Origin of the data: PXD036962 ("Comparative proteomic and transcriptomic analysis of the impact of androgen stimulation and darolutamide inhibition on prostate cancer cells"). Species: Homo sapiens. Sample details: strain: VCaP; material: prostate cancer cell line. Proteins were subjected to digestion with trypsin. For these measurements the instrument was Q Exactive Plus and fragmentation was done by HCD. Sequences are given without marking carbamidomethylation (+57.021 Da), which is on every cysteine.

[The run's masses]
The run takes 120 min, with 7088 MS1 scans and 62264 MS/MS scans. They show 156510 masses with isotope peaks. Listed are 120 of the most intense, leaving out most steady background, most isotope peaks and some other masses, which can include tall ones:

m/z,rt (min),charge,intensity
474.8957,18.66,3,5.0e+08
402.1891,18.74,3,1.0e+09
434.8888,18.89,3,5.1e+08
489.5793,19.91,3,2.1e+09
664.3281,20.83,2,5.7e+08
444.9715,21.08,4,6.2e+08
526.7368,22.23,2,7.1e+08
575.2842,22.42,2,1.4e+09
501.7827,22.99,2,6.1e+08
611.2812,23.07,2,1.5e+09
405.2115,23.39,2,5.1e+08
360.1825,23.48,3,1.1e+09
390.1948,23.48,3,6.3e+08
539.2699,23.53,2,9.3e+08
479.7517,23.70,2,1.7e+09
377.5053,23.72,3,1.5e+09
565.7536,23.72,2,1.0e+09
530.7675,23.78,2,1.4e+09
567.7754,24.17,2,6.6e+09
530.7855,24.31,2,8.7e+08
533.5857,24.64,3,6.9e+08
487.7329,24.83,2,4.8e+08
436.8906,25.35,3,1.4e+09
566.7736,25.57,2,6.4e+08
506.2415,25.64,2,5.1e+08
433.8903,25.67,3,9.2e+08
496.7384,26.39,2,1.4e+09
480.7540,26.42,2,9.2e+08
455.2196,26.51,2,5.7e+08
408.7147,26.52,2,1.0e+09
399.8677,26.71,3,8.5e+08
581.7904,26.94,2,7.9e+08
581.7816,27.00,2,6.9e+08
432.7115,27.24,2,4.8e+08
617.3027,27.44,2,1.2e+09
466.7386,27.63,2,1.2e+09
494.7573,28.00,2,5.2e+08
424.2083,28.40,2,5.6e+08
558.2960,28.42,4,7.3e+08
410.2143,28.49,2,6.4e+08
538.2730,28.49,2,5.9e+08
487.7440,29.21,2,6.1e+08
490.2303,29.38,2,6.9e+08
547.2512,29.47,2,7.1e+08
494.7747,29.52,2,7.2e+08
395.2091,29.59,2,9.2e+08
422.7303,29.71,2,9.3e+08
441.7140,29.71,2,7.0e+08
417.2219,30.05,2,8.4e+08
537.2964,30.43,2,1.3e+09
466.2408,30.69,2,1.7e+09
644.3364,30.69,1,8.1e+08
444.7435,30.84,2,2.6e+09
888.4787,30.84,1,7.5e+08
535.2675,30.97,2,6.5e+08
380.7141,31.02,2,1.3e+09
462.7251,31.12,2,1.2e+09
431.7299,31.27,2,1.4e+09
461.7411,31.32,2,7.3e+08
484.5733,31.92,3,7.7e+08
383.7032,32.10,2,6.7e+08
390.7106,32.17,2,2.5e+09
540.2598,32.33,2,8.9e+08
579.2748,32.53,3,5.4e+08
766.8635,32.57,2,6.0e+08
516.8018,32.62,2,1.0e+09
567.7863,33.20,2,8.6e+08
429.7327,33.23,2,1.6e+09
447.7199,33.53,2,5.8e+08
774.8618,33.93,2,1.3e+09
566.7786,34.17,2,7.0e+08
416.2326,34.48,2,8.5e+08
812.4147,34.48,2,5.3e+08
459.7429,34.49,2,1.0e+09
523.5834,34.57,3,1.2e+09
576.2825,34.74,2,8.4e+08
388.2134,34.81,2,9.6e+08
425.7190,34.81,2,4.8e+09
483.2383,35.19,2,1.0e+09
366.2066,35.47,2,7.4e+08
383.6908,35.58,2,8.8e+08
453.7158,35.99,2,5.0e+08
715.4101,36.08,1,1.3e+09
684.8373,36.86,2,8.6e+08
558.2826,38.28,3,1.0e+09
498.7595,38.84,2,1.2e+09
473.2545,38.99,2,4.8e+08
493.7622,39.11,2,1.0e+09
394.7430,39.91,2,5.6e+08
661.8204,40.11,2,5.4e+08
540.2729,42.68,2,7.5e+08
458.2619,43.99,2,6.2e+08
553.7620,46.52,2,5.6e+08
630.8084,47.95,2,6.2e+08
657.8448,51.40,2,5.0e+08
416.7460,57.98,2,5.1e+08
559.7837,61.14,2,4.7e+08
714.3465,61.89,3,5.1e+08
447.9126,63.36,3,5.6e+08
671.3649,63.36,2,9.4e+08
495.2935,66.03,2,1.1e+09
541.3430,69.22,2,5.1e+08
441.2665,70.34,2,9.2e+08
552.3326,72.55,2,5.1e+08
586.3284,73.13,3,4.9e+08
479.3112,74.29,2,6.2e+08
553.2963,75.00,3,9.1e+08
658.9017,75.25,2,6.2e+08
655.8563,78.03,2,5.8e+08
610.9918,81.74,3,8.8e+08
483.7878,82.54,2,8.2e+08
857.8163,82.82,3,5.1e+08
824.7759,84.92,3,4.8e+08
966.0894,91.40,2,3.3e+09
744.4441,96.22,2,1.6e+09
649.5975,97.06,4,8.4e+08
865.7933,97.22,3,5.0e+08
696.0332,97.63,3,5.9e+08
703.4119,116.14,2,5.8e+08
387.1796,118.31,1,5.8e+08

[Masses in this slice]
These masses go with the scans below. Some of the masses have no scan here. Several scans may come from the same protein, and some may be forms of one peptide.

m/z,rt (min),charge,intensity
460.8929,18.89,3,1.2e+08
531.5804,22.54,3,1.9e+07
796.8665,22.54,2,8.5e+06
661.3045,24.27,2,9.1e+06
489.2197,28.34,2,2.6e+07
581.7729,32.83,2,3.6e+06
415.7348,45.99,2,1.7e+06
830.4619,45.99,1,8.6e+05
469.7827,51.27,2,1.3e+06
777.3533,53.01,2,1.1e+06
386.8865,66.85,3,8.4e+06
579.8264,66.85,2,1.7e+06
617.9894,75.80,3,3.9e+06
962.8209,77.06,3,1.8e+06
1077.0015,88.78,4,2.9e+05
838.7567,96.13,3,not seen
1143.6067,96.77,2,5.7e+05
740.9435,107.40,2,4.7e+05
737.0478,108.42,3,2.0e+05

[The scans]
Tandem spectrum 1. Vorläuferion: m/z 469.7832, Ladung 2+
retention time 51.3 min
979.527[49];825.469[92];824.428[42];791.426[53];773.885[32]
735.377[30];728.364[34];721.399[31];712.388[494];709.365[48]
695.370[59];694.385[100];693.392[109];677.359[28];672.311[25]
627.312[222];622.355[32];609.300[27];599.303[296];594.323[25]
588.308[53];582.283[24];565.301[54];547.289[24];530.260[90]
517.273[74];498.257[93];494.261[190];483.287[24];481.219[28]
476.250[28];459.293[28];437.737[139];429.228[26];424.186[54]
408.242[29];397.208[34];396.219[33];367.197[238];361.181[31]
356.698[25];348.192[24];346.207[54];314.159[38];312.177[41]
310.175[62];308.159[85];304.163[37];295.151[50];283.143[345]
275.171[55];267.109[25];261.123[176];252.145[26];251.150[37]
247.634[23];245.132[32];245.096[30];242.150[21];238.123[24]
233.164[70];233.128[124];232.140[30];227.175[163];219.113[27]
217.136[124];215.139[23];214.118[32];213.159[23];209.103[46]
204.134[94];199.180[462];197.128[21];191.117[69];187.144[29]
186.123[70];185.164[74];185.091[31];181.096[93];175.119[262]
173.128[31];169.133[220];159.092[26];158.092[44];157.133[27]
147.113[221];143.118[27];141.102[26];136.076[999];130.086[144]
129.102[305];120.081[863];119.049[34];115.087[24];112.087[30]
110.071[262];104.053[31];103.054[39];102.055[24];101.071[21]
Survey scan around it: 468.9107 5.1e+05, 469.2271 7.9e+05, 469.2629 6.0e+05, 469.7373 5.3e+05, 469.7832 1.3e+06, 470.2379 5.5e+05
Peaks accounted for:
* 175.119 = y1
* 312.177 = y2
* 498.257 = y3
* 599.303 = y4
* 712.388 = y5
* 356.698 = y5++
* 825.469 = y6
* 227.175 = b2
* 158.092 = y1-NH3
* 295.151 = y2-NH3
* 582.283 = y4-NH3
* 199.180 = a2
* 110.071 = immonium H
* 112.087 = immonium R-NH3
* 159.092 = immonium W
Leading candidate: IIITWHR
Conf.: 0.99
From: Insulin-like growth factor 1 receptor (IGF1R, P08069)

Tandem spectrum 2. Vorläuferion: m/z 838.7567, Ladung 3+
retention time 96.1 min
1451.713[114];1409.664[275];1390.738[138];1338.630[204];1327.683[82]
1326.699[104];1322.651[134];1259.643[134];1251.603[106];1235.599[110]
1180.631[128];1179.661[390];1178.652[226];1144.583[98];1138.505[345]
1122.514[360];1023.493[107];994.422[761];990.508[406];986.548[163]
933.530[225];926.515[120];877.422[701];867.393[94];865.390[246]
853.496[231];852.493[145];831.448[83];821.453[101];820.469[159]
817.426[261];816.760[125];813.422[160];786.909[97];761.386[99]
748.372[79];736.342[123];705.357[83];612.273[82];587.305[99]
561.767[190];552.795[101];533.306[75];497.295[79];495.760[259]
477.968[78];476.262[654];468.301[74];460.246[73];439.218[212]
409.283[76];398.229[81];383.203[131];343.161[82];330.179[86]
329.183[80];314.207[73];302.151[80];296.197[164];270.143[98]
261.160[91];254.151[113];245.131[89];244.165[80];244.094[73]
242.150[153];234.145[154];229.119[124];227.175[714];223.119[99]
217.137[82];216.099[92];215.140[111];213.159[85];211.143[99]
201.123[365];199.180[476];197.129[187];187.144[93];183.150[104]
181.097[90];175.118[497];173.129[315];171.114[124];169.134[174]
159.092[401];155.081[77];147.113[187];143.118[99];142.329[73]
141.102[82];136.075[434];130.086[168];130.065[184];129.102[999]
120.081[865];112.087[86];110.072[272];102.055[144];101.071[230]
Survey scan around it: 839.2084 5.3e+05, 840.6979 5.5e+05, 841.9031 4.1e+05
Peaks accounted for:
* 175.118 = y1
* 476.262 = y4
* 736.342 = y6
* 865.390 = y7
* 994.422 = y8
* 1122.514 = y9
* 561.767 = y9++
* 1235.599 = y10
* 1322.651 = y11
* 1409.664 = y12
* 748.372 = b6
* 877.422 = b7
* 439.218 = b7++
* 990.508 = b8
* 495.760 = b8++
* 1390.738 = b12
* 587.305 = y5-H2O
* 813.422 = b7-CH4SO
* 1259.643 = b11-H2O
* 816.760 = prec-CH4SO+++
* 296.197 = internal IIS-H2O
* 302.151 = internal PGF
* 314.207 = internal IIS
* 102.055 = immonium E
* 112.087 = immonium R-NH3
* 120.081 = immonium F
Leading candidate: M(ox)RPSFLEIISSIKEEMEPGFR picked at isotope +2
Conf.: 0.99
From: Insulin-like growth factor 1 receptor (IGF1R, P08069)

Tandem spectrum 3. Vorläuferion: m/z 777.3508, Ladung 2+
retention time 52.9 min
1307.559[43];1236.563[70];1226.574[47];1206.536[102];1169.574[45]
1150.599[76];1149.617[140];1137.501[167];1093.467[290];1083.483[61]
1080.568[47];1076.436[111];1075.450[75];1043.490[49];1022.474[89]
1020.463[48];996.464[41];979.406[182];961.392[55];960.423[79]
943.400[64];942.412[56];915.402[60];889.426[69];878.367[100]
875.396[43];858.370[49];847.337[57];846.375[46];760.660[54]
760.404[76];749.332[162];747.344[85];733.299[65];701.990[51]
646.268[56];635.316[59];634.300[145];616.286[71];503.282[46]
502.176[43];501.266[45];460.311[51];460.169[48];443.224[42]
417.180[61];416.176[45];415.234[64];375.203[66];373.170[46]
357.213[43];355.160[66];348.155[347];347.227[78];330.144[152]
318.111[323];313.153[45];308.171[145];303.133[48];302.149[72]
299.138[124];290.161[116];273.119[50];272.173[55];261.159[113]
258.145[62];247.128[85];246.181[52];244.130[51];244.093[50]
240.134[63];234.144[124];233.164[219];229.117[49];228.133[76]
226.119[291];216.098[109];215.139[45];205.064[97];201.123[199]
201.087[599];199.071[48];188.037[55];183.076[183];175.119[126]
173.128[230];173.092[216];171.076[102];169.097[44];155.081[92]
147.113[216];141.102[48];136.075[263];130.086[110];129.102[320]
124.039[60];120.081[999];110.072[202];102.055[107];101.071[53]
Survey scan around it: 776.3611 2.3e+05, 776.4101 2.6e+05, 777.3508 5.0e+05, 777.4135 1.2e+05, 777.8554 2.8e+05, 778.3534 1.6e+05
Peaks accounted for:
* 147.113 = y1
* 246.181 = y2
* 503.282 = y4
* 747.344 = y6
* 875.396 = y7
* 1022.474 = y8
* 1137.501 = y9
* 1236.563 = y10
* 171.076 = b2
* 318.111 = b3
* 417.180 = b4
* 129.102 = y1-H2O
* 130.086 = y1-NH3
* 357.213 = y3-NH3
* 858.370 = y7-NH3
* 502.176 = internal QDEE
* 101.071 = immonium Q
* 102.055 = immonium E
* 120.081 = immonium F
Leading candidate: (ac)-AGM(ox)VDFQDEEQVK
Conf.: 0.90
From: Cytochrome c oxidase assembly factor 7 (COA7, Q96BR5)

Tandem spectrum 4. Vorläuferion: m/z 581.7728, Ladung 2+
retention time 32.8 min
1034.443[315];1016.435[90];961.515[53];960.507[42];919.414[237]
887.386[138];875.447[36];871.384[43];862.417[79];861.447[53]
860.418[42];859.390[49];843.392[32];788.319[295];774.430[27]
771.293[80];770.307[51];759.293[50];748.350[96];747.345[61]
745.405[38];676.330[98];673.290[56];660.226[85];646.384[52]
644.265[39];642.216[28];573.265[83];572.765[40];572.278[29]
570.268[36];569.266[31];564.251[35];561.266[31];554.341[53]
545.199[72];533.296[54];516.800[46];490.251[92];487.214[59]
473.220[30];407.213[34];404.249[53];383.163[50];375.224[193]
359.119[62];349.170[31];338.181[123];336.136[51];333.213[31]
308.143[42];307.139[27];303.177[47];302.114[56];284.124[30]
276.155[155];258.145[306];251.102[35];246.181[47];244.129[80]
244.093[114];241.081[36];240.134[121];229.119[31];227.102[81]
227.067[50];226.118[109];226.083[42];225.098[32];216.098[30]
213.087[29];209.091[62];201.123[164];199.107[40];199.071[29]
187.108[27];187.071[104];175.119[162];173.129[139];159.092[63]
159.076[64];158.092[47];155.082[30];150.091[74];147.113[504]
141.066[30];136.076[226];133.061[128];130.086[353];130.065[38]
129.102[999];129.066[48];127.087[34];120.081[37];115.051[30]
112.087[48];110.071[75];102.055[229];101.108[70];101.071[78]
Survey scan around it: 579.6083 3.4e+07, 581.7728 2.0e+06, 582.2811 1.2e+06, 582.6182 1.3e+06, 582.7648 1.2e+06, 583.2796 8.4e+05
Peaks accounted for:
* 147.113 = y1
* 276.155 = y2
* 375.224 = y3
* 490.251 = y4
* 676.330 = y5
* 919.414 = y8
* 1034.443 = y9
* 244.129 = b2
* 487.214 = b5
* 673.290 = b6
* 788.319 = b7
* 887.386 = b8
* 1016.435 = b9
* 129.102 = y1-H2O
* 130.086 = y1-NH3
* 258.145 = y2-H2O
* 473.220 = y4-NH3
* 226.118 = b2-H2O
* 227.102 = b2-NH3
* 284.124 = b3-NH3
* 770.307 = b7-H2O
* 771.293 = b7-NH3
* 101.108 = a1
* 859.390 = a8
* 572.765 = prec-H2O++
* 573.265 = prec-NH3++
* 115.051 = internal GG
* 159.076 = internal GE-CO
* 187.071 = internal GE
* 201.123 = internal VE-CO
* 226.083 = internal GGE-H2O
* 229.119 = internal VE
* 244.093 = internal GGE
* 302.114 = internal WD
* 359.119 = internal N(deam)GGE
* 102.055 = immonium E
* 159.092 = immonium W
Leading candidate: KN(deam)GGEWDVEK
Conf.: 0.99
From: Protein DOP1B (DOP1B, Q9Y3R5)

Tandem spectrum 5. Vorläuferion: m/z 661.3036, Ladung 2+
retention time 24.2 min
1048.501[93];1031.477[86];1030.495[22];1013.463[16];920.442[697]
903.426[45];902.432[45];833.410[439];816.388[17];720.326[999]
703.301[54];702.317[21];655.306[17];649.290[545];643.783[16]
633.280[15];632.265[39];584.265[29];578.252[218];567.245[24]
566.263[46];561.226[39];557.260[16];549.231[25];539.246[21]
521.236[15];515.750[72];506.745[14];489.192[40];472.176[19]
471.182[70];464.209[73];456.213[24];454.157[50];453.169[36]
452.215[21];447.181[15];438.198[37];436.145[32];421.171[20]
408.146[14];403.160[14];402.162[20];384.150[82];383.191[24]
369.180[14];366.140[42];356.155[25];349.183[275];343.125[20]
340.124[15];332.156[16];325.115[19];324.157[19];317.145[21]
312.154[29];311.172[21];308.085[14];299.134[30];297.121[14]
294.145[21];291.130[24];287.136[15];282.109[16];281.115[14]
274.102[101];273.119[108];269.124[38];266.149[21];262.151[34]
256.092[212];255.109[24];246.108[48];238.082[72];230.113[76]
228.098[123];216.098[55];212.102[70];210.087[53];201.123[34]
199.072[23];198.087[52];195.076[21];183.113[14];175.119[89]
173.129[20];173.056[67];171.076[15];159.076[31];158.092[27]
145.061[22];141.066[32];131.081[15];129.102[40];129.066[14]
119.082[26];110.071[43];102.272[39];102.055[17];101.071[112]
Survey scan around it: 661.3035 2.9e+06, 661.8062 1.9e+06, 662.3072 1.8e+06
Peaks accounted for:
* 175.119 = y1
* 262.151 = y2
* 349.183 = y3
* 464.209 = y4
* 578.252 = y5
* 649.290 = y6
* 720.326 = y7
* 833.410 = y8
* 920.442 = y9
* 1048.501 = y10
* 173.056 = b2
* 274.102 = b3
* 402.162 = b4
* 489.192 = b5
* 158.092 = y1-NH3
* 332.156 = y3-NH3
* 447.181 = y4-NH3
* 561.226 = y5-NH3
* 632.265 = y6-NH3
* 702.317 = y7-H2O
* 703.301 = y7-NH3
* 816.388 = y8-NH3
* 902.432 = y9-H2O
* 452.215 = y9-NH3++
* 1030.495 = y10-H2O
* 1031.477 = y10-NH3
* 515.750 = y10-H2O++
* 256.092 = b3-H2O
* 384.150 = b4-H2O
* 471.182 = b5-H2O
* 584.265 = b6-H2O
* 655.306 = b7-H2O
* 145.061 = a2
* 246.108 = a3
* 131.081 = internal GT-CO
* 141.066 = internal GT-H2O
* 159.076 = internal GT
* 173.129 = internal SL-CO
* 183.113 = internal SL-H2O
* 198.087 = internal QS-H2O
* 201.123 = internal SL
* 212.102 = internal TQ-H2O
* 216.098 = internal QS
* 230.113 = internal TQ
* 269.124 = internal GTQ-H2O
* 287.136 = internal GTQ
* 299.134 = internal TQS-H2O
* 317.145 = internal TQS
* 101.071 = immonium Q
Leading candidate: DGTQSLAANDSSR
Conf.: 0.99
From: Protein DOP1B (DOP1B, Q9Y3R5)

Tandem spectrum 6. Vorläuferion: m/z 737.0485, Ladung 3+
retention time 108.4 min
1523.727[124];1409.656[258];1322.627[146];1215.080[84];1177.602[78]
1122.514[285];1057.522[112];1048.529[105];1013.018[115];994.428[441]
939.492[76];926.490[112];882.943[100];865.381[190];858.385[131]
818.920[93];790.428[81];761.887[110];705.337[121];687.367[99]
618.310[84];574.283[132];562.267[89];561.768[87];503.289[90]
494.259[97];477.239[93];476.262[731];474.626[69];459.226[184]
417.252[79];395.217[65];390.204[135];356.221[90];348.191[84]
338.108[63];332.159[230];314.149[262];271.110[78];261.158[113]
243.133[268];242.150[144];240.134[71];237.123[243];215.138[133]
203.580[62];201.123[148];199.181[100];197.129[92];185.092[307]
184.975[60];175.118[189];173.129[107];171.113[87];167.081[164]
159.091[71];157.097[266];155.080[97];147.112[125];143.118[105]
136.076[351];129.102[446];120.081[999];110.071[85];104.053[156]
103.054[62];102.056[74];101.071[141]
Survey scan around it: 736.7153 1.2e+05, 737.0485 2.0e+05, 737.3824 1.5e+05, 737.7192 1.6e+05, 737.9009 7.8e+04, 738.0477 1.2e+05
Peaks accounted for:
* 175.118 = y1
* 476.262 = y4
* 865.381 = y7
* 994.428 = y8
* 1122.514 = y9
* 561.768 = y9++
* 618.310 = y10++
* 1322.627 = y11
* 1409.656 = y12
* 705.337 = y12++
* 761.887 = y13++
* 882.943 = y15++
* 939.492 = y16++
* 1013.018 = y17++
* 185.092 = b2
* 332.159 = b3
* 574.283 = b5
* 687.367 = b6
* 459.226 = y4-NH3
* 167.081 = b2-H2O
* 314.149 = b3-H2O
* 157.097 = a2
* 155.080 = internal PG
* 173.129 = internal IS-CO
* 201.123 = internal IS
* 215.138 = internal LE-CO
* 243.133 = internal LE
* 261.158 = internal FL
* 348.191 = internal SFL
* 390.204 = internal FLE
* 102.056 = immonium E
* 104.053 = immonium M
* 120.081 = immonium F
* 562.267 = y9++ isotope
Leading candidate: PSFLEIISSIKEEMEPGFR
Conf.: 0.99
From: Insulin-like growth factor 1 receptor (IGF1R, P08069)

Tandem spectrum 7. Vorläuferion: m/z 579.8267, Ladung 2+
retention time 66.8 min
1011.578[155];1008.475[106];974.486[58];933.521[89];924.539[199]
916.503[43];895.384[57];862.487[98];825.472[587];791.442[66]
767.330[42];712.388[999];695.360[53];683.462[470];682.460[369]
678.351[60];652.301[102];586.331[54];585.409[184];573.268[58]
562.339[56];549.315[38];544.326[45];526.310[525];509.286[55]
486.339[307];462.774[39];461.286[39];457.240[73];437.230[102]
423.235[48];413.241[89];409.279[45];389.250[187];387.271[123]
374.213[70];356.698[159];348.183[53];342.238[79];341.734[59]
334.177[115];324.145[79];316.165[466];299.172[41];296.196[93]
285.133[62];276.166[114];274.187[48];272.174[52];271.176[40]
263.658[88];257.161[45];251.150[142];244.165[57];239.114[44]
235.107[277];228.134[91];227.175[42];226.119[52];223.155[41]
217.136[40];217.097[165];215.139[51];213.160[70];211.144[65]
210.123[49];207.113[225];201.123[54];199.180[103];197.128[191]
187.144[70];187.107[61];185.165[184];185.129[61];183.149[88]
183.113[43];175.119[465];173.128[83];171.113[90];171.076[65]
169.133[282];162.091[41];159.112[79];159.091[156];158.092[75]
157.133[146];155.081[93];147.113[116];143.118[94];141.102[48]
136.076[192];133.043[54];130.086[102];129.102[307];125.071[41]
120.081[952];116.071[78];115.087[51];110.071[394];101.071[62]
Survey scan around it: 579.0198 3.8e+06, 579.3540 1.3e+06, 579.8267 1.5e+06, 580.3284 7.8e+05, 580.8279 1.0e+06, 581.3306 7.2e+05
Peaks accounted for:
* 175.119 = y1
* 276.166 = y2
* 389.250 = y3
* 526.310 = y4
* 263.658 = y4++
* 712.388 = y5
* 356.698 = y5++
* 825.472 = y6
* 413.241 = y6++
* 924.539 = y7
* 462.774 = y7++
* 1011.578 = y8
* 235.107 = b2
* 334.177 = b3
* 158.092 = y1-NH3
* 509.286 = y4-NH3
* 695.360 = y5-NH3
* 348.183 = y5-NH3++
* 217.097 = b2-H2O
* 316.165 = b3-H2O
* 207.113 = a2
* 159.112 = internal SV-CO
* 185.165 = internal VI-CO
* 187.107 = internal SV
* 187.144 = internal LT-CO
* 197.128 = internal LT-H2O
* 213.160 = internal VI
* 215.139 = internal LT
* 223.155 = internal HL-CO
* 251.150 = internal HL
* 324.145 = internal WH
* 437.230 = internal IWH
* 110.071 = immonium H
* 120.081 = immonium F
* 159.091 = immonium W
Leading candidate: FSVIWHLTR
Conf.: 0.99
From: Protein DOP1B (DOP1B, Q9Y3R5)
Looks chimeric with: LPLHTLTSSTPVVLVR [z=3] - b2 211.144, y2 274.187, y3 387.271, b4 461.286, y4 486.339, y5 585.409, y6 682.460

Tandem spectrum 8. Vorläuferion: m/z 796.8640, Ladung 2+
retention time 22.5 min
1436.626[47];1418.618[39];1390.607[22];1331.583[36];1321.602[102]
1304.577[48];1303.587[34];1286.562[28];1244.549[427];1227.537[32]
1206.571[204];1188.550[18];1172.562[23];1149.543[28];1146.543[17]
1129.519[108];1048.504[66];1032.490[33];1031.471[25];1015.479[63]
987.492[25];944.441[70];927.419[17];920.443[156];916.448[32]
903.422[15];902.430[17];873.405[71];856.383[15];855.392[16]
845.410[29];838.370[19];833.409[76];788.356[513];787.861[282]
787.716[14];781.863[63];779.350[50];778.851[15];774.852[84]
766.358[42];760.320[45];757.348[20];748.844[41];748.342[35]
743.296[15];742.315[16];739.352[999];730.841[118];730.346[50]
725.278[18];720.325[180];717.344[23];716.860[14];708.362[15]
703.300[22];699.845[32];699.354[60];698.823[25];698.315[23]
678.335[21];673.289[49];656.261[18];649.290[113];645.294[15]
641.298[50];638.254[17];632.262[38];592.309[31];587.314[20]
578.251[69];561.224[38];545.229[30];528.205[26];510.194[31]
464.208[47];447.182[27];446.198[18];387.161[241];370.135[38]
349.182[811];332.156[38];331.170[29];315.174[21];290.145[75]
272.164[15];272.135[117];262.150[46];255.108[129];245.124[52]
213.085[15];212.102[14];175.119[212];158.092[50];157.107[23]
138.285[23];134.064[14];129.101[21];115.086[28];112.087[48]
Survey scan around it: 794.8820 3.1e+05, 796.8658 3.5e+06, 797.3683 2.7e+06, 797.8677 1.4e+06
Relative to scan 5, the neutral mass is about 271.12 Da heavier. The peaks in common include scan 5's y3, y4, y5, y6, y7, y8, y9 and y10. Shifted by that mass: scan 5's b3 to 545.229 (b5 here), b4 to 673.289 (b6 here), b5 to 760.320 (b7 here).
Peaks accounted for:
* 175.119 = y1
* 262.150 = y2
* 349.182 = y3
* 464.208 = y4
* 578.251 = y5
* 649.290 = y6
* 720.325 = y7
* 833.409 = y8
* 920.443 = y9
* 1048.504 = y10
* 1149.543 = y11
* 1206.571 = y12
* 1321.602 = y13
* 739.352 = y14++
* 272.135 = b2
* 387.161 = b3
* 545.229 = b5
* 673.289 = b6
* 760.320 = b7
* 873.405 = b8
* 944.441 = b9
* 1015.479 = b10
* 1129.519 = b11
* 1244.549 = b12
* 1331.583 = b13
* 1418.618 = b14
* 157.107 = y1-H2O
* 158.092 = y1-NH3
* 245.124 = y2-NH3
* 331.170 = y3-H2O
* 332.156 = y3-NH3
* 446.198 = y4-H2O
* 447.182 = y4-NH3
* 561.224 = y5-NH3
* 632.262 = y6-NH3
* 703.300 = y7-NH3
* 902.430 = y9-H2O
* 903.422 = y9-NH3
* 1031.471 = y10-NH3
* 1188.550 = y12-H2O
* 1303.587 = y13-H2O
* 1304.577 = y13-NH3
* 730.346 = y14-H2O++
* 730.841 = y14-NH3++
* 255.108 = b2-NH3
* 370.135 = b3-NH3
* 528.205 = b5-NH3
* 656.261 = b6-NH3
* 742.315 = b7-H2O
* 743.296 = b7-NH3
* 855.392 = b8-H2O
* 856.383 = b8-NH3
* 927.419 = b9-NH3
* 645.294 = a6
* 845.410 = a8
* 916.448 = a9
* 1390.607 = a14
* 787.861 = prec-H2O++
* 788.356 = prec-NH3++
* 112.087 = immonium R-NH3
Leading candidate: DRDGTQSLAANDSSR
Conf.: 0.99
From: Protein DOP1B (DOP1B, Q9Y3R5)

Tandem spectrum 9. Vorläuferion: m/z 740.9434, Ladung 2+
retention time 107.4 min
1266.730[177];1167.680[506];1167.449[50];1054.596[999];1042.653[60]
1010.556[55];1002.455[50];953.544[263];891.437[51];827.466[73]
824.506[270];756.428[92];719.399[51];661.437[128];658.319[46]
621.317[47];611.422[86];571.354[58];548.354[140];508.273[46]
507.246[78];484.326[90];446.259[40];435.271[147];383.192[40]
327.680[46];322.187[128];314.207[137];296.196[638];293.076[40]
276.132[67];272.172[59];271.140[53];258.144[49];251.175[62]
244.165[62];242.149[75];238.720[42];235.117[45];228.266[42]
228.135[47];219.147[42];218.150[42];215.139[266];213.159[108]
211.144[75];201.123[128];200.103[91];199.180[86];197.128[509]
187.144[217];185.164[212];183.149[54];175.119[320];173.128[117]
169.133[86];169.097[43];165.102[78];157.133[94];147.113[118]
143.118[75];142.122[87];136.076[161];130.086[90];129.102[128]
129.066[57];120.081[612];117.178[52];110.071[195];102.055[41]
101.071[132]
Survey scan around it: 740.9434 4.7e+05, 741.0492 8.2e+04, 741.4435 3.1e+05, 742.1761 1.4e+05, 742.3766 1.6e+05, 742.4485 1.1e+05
Peaks accounted for:
* 175.119 = y1
* 322.187 = y2
* 435.271 = y3
* 548.354 = y4
* 661.437 = y5
* 824.506 = y6
* 953.544 = y7
* 1054.596 = y8
* 1167.680 = y9
* 215.139 = b2
* 314.207 = b3
* 197.128 = b2-H2O
* 296.196 = b3-H2O
* 187.144 = a2
* 173.128 = internal TV-CO
* 185.164 = internal VI-CO
* 201.123 = internal TV
* 213.159 = internal VI
* 507.246 = internal ITEY
* 102.055 = immonium E
* 120.081 = immonium F
* 136.076 = immonium Y
Leading candidate: LTVITEYLLLFR
Conf.: 0.99
From: Insulin-like growth factor 1 receptor (IGF1R, P08069)

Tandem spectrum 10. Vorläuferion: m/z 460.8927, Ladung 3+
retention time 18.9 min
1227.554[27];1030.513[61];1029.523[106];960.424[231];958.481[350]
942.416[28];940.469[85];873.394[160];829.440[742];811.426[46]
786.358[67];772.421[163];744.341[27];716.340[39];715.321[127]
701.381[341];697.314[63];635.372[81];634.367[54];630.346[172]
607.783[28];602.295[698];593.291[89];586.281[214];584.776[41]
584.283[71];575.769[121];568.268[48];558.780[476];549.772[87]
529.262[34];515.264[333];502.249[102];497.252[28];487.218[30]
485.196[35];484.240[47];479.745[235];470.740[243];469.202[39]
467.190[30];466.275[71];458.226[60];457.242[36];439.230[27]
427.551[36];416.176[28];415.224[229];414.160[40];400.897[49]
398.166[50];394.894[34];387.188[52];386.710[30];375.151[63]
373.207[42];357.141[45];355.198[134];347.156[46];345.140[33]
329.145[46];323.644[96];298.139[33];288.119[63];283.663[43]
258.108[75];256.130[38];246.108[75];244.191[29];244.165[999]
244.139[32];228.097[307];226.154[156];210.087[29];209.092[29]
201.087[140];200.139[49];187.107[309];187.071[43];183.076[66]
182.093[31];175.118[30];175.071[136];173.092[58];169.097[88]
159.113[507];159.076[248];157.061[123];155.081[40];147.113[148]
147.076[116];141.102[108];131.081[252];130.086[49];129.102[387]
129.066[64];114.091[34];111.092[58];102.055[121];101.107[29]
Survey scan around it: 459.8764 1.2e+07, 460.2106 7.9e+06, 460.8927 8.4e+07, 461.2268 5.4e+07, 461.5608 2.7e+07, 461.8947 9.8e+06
Peaks accounted for:
* 147.113 = y1
* 466.275 = y3
* 329.145 = b3
* 457.242 = b4
* 586.281 = b5
* 715.321 = b6
* 786.358 = b7
* 129.102 = y1-H2O
* 130.086 = y1-NH3
* 182.093 = b2-H2O
* 183.076 = b2-NH3
* 439.230 = b4-H2O
* 568.268 = b5-H2O
* 697.314 = b6-H2O
* 101.107 = immonium K
* 102.055 = immonium E
Leading candidate: QAEKEEAEYRK
Conf.: 0.90
From: Insulin-like growth factor 1 receptor (IGF1R, P08069)

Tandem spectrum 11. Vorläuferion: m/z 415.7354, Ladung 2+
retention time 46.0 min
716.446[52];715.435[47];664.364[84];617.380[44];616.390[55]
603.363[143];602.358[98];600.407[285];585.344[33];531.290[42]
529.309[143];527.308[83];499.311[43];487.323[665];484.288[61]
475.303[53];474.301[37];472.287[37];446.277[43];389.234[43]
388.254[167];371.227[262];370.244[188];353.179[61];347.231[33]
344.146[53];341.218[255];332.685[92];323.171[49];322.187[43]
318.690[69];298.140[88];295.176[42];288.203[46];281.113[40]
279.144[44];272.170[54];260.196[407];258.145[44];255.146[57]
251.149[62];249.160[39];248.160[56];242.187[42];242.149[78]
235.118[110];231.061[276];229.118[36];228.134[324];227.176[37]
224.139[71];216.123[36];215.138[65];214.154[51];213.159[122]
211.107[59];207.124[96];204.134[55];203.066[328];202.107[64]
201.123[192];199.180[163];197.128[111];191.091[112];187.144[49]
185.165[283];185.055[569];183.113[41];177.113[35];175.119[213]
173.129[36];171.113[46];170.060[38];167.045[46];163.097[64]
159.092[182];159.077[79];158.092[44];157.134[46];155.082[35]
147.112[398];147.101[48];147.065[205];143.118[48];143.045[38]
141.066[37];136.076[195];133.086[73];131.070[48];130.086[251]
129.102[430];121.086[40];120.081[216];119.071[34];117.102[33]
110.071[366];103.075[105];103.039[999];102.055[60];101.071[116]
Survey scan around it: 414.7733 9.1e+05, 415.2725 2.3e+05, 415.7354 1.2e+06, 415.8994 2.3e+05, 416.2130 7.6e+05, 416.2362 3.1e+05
Peaks accounted for:
* 147.112 = y1
* 260.196 = y2
* 388.254 = y3
* 487.323 = y4
* 600.407 = y5
* 715.435 = y6
* 231.061 = b2
* 344.146 = b3
* 129.102 = y1-H2O
* 130.086 = y1-NH3
* 242.187 = y2-H2O
* 370.244 = y3-H2O
* 371.227 = y3-NH3
* 203.066 = a2
* 341.218 = internal IVQ
* 101.071 = immonium Q
Leading candidate: DDIVQLK
Conf.: 0.99
From: tRNA pseudouridine synthase Pus10 (PUS10, Q3MIT2)

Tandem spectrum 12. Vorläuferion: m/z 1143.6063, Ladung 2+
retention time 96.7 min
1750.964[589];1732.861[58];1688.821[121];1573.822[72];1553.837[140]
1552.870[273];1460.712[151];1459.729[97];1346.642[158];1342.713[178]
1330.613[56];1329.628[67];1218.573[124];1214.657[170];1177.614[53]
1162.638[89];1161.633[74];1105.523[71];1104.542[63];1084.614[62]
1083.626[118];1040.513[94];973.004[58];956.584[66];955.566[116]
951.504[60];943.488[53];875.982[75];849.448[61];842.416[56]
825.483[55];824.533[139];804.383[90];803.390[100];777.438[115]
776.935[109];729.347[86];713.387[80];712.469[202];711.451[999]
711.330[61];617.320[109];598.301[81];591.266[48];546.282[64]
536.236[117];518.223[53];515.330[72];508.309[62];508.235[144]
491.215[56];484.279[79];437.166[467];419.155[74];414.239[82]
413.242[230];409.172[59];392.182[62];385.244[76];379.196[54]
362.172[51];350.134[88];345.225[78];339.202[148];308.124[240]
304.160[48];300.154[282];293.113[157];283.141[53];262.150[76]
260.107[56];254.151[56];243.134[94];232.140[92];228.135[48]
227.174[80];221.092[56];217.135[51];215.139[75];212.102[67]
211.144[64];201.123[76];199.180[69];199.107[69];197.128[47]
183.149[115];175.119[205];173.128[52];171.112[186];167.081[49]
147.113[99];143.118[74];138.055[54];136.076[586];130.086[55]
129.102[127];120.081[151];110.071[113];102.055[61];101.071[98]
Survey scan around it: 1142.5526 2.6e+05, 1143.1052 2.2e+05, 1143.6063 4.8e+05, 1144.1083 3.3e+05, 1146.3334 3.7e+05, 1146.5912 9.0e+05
Peaks accounted for:
* 175.119 = y1
* 232.140 = y2
* 345.225 = y3
* 515.330 = y5
* 711.451 = y7
* 824.533 = y8
* 955.566 = y9
* 1083.626 = y10
* 1214.657 = y11
* 1342.713 = y12
* 1552.870 = y14
* 776.935 = y14++
* 1750.964 = y16
* 875.982 = y16++
* 308.124 = b3
* 437.166 = b4
* 536.236 = b5
* 419.155 = b4-H2O
* 518.223 = b5-H2O
* 409.172 = a4
* 143.118 = internal GL-CO
* 171.112 = internal GL
* 183.149 = internal PI-CO
* 197.128 = internal VP
* 199.107 = internal PT
* 199.180 = internal LL-CO
* 211.144 = internal PI
* 221.092 = internal GY
* 227.174 = internal LL
* 254.151 = internal PVG
* 260.107 = internal QM
* 293.113 = internal YE
* 339.202 = internal PIQ
* 350.134 = internal GYE
* 392.182 = internal YEV
* 598.301 = internal PIQMQ
* 729.347 = internal PIQMQM
* 101.071 = immonium Q
* 102.055 = immonium E
* 136.076 = immonium Y
* 777.438 = y14++ isotope
Leading candidate: SGYEVPTPIQMQMIPVGLLGR
Conf.: 0.99
From: Probable ATP-dependent RNA helicase DDX59 (DDX59, Q5T1V6)

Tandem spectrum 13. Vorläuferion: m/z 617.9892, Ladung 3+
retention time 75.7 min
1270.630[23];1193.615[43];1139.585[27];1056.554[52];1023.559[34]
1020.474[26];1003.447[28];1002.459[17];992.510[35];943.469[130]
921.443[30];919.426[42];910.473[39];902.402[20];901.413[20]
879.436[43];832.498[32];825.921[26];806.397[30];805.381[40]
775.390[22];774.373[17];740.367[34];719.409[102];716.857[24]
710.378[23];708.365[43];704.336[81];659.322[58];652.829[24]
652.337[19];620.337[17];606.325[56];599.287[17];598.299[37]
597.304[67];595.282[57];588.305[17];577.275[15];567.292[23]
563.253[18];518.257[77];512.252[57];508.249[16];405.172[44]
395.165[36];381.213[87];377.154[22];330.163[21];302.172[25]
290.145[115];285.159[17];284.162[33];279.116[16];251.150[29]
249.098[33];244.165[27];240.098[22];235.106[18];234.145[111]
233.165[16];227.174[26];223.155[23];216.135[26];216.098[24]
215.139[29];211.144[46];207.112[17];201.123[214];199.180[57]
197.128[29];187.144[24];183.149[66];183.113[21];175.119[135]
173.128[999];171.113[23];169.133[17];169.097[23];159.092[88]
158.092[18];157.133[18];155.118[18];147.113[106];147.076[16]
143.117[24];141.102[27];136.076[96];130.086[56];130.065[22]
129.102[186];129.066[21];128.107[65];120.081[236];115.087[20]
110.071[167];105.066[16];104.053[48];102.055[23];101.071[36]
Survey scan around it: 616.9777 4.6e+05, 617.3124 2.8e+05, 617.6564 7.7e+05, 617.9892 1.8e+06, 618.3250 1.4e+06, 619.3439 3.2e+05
Peaks accounted for:
* 175.119 = y1
* 290.145 = y2
* 405.172 = y3
* 518.257 = y4
* 704.336 = y5
* 805.381 = y6
* 919.426 = y7
* 1020.474 = y8
* 606.325 = b6
* 719.409 = b7
* 832.498 = b8
* 158.092 = y1-NH3
* 901.413 = y7-H2O
* 902.402 = y7-NH3
* 1002.459 = y8-H2O
* 1003.447 = y8-NH3
* 169.097 = b2-NH3
* 120.081 = immonium F
* 159.092 = immonium W
Leading candidate: KGFTTAILTNTWLDDR
Conf.: 0.99
From: Bifunctional epoxide hydrolase 2 (EPHX2, P34913)

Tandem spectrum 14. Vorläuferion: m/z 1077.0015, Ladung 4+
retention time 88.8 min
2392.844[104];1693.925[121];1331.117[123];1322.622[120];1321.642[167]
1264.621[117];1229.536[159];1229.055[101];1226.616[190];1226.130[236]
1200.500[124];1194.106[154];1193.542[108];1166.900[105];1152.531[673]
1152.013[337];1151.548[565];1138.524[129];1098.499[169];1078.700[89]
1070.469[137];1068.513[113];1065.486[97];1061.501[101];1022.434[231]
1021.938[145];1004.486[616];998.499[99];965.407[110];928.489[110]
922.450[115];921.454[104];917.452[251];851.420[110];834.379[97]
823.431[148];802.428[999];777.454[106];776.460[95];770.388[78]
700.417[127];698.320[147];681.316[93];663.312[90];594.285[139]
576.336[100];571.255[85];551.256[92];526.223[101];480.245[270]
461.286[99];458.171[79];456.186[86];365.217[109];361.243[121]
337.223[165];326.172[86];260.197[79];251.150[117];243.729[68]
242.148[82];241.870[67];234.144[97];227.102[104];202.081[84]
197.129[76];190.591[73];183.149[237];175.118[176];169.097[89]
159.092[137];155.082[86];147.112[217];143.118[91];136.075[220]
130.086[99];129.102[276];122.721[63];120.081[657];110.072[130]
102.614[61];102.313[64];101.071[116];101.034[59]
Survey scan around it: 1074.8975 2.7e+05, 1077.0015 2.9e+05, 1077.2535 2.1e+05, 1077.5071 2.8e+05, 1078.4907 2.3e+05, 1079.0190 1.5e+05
Peaks accounted for:
* 147.112 = y1
* 260.197 = y2
* 361.243 = y3
* 576.336 = y5
* 802.428 = y7
* 917.452 = y8
* 1004.486 = y9
* 1151.548 = y10
* 1264.621 = y11
* 1321.642 = y12
* 1098.499 = b9
* 1229.536 = b10
* 1021.938 = b17++
* 1152.013 = b19++
* 1229.055 = b21++
* 129.102 = y1-H2O
* 130.086 = y1-NH3
* 155.082 = internal PG
* 202.081 = internal NS
* 227.102 = internal PE
* 326.172 = internal PID
* 365.217 = internal PGPI
* 480.245 = internal PGPID
* 594.285 = internal PGPIDN
* 101.071 = immonium Q
* 110.072 = immonium H
* 120.081 = immonium F
* 136.075 = immonium Y
* 159.092 = immonium W
* 1022.434 = b17++ isotope
Leading candidate: KYVGFDSWDMYNVGEHNLFPGPIDNSGLFSDPESQTLK picked at isotope +1
Conf.: 0.45
Competing matches: KYVGFDSWDMYNVGEHNLFPGPIDN(deam)SGLFSDPESQTLK (prob. 0.35); KYVGFDSWDMYN(deam)VGEHNLFPGPIDNSGLFSDPESQTLK (prob. 0.05)
Either deamidation, or the instrument picked a heavier isotope.
From: Ubiquitin carboxyl-terminal hydrolase 4 (USP4, Q13107)

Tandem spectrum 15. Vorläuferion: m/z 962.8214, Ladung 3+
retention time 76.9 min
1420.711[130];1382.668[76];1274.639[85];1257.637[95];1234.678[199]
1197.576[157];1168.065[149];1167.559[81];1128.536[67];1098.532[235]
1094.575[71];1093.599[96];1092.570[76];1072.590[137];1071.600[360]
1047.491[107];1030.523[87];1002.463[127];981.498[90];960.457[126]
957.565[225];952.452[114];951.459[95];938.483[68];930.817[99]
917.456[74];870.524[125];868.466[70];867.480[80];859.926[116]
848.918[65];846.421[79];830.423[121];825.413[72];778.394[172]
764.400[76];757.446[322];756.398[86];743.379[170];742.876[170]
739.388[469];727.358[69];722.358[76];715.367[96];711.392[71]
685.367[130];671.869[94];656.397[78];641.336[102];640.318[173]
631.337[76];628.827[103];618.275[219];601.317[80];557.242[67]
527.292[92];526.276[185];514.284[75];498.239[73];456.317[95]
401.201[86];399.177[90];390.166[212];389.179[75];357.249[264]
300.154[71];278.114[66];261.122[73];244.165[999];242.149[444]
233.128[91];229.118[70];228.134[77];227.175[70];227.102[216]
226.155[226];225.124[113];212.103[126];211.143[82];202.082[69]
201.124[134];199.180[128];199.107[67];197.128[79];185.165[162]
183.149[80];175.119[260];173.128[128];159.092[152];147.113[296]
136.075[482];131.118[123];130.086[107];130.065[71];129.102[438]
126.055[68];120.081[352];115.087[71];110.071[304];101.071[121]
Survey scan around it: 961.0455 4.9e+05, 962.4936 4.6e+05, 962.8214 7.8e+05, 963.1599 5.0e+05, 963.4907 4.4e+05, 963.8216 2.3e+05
Peaks accounted for: none made
Leading candidate: unidentified

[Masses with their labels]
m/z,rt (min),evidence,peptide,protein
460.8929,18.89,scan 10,QAEKEEAEYRK,IGF1R
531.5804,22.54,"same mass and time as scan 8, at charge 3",DRDGTQSLAANDSSR,DOP1B
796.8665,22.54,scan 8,DRDGTQSLAANDSSR,DOP1B
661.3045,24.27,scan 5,DGTQSLAANDSSR,DOP1B
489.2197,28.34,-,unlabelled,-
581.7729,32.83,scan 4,KN(deam)GGEWDVEK,DOP1B
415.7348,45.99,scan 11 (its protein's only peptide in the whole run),DDIVQLK,PUS10 (rests on one peptide)
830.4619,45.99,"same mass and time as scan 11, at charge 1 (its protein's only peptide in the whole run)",DDIVQLK,PUS10 (rests on one peptide)
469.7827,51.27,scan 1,IIITWHR,IGF1R
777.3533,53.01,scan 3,(ac)-AGM(ox)VDFQDEEQVK,COA7
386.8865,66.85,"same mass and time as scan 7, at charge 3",FSVIWHLTR,DOP1B
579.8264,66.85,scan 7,FSVIWHLTR,DOP1B
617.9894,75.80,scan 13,KGFTTAILTNTWLDDR,EPHX2
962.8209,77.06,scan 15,unlabelled,-
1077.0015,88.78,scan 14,KYVGFDSWDMYNVGEHNLFPGPIDNSGLFSDPESQTLK picked at isotope +1 (uncertain),USP4
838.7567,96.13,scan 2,M(ox)RPSFLEIISSIKEEMEPGFR picked at isotope +2,IGF1R
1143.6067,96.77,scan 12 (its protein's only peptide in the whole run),SGYEVPTPIQMQMIPVGLLGR,DDX59 (rests on one peptide)
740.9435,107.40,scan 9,LTVITEYLLLFR,IGF1R
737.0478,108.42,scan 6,PSFLEIISSIKEEMEPGFR,IGF1R

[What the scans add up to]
- Scans 1, 2, 6, 9 and 10: 5 peptides of Insulin-like growth factor 1 receptor (IGF1R, P08069). These scans cover residues 78-89, 505-511, 710-720 and 1255-1275 of its 1367 residues.
- Scans 4, 5, 7 and 8: 4 peptides of Protein DOP1B (DOP1B, Q9Y3R5). These scans cover residues 664-678, 725-734 and 935-943 of its 2298 residues.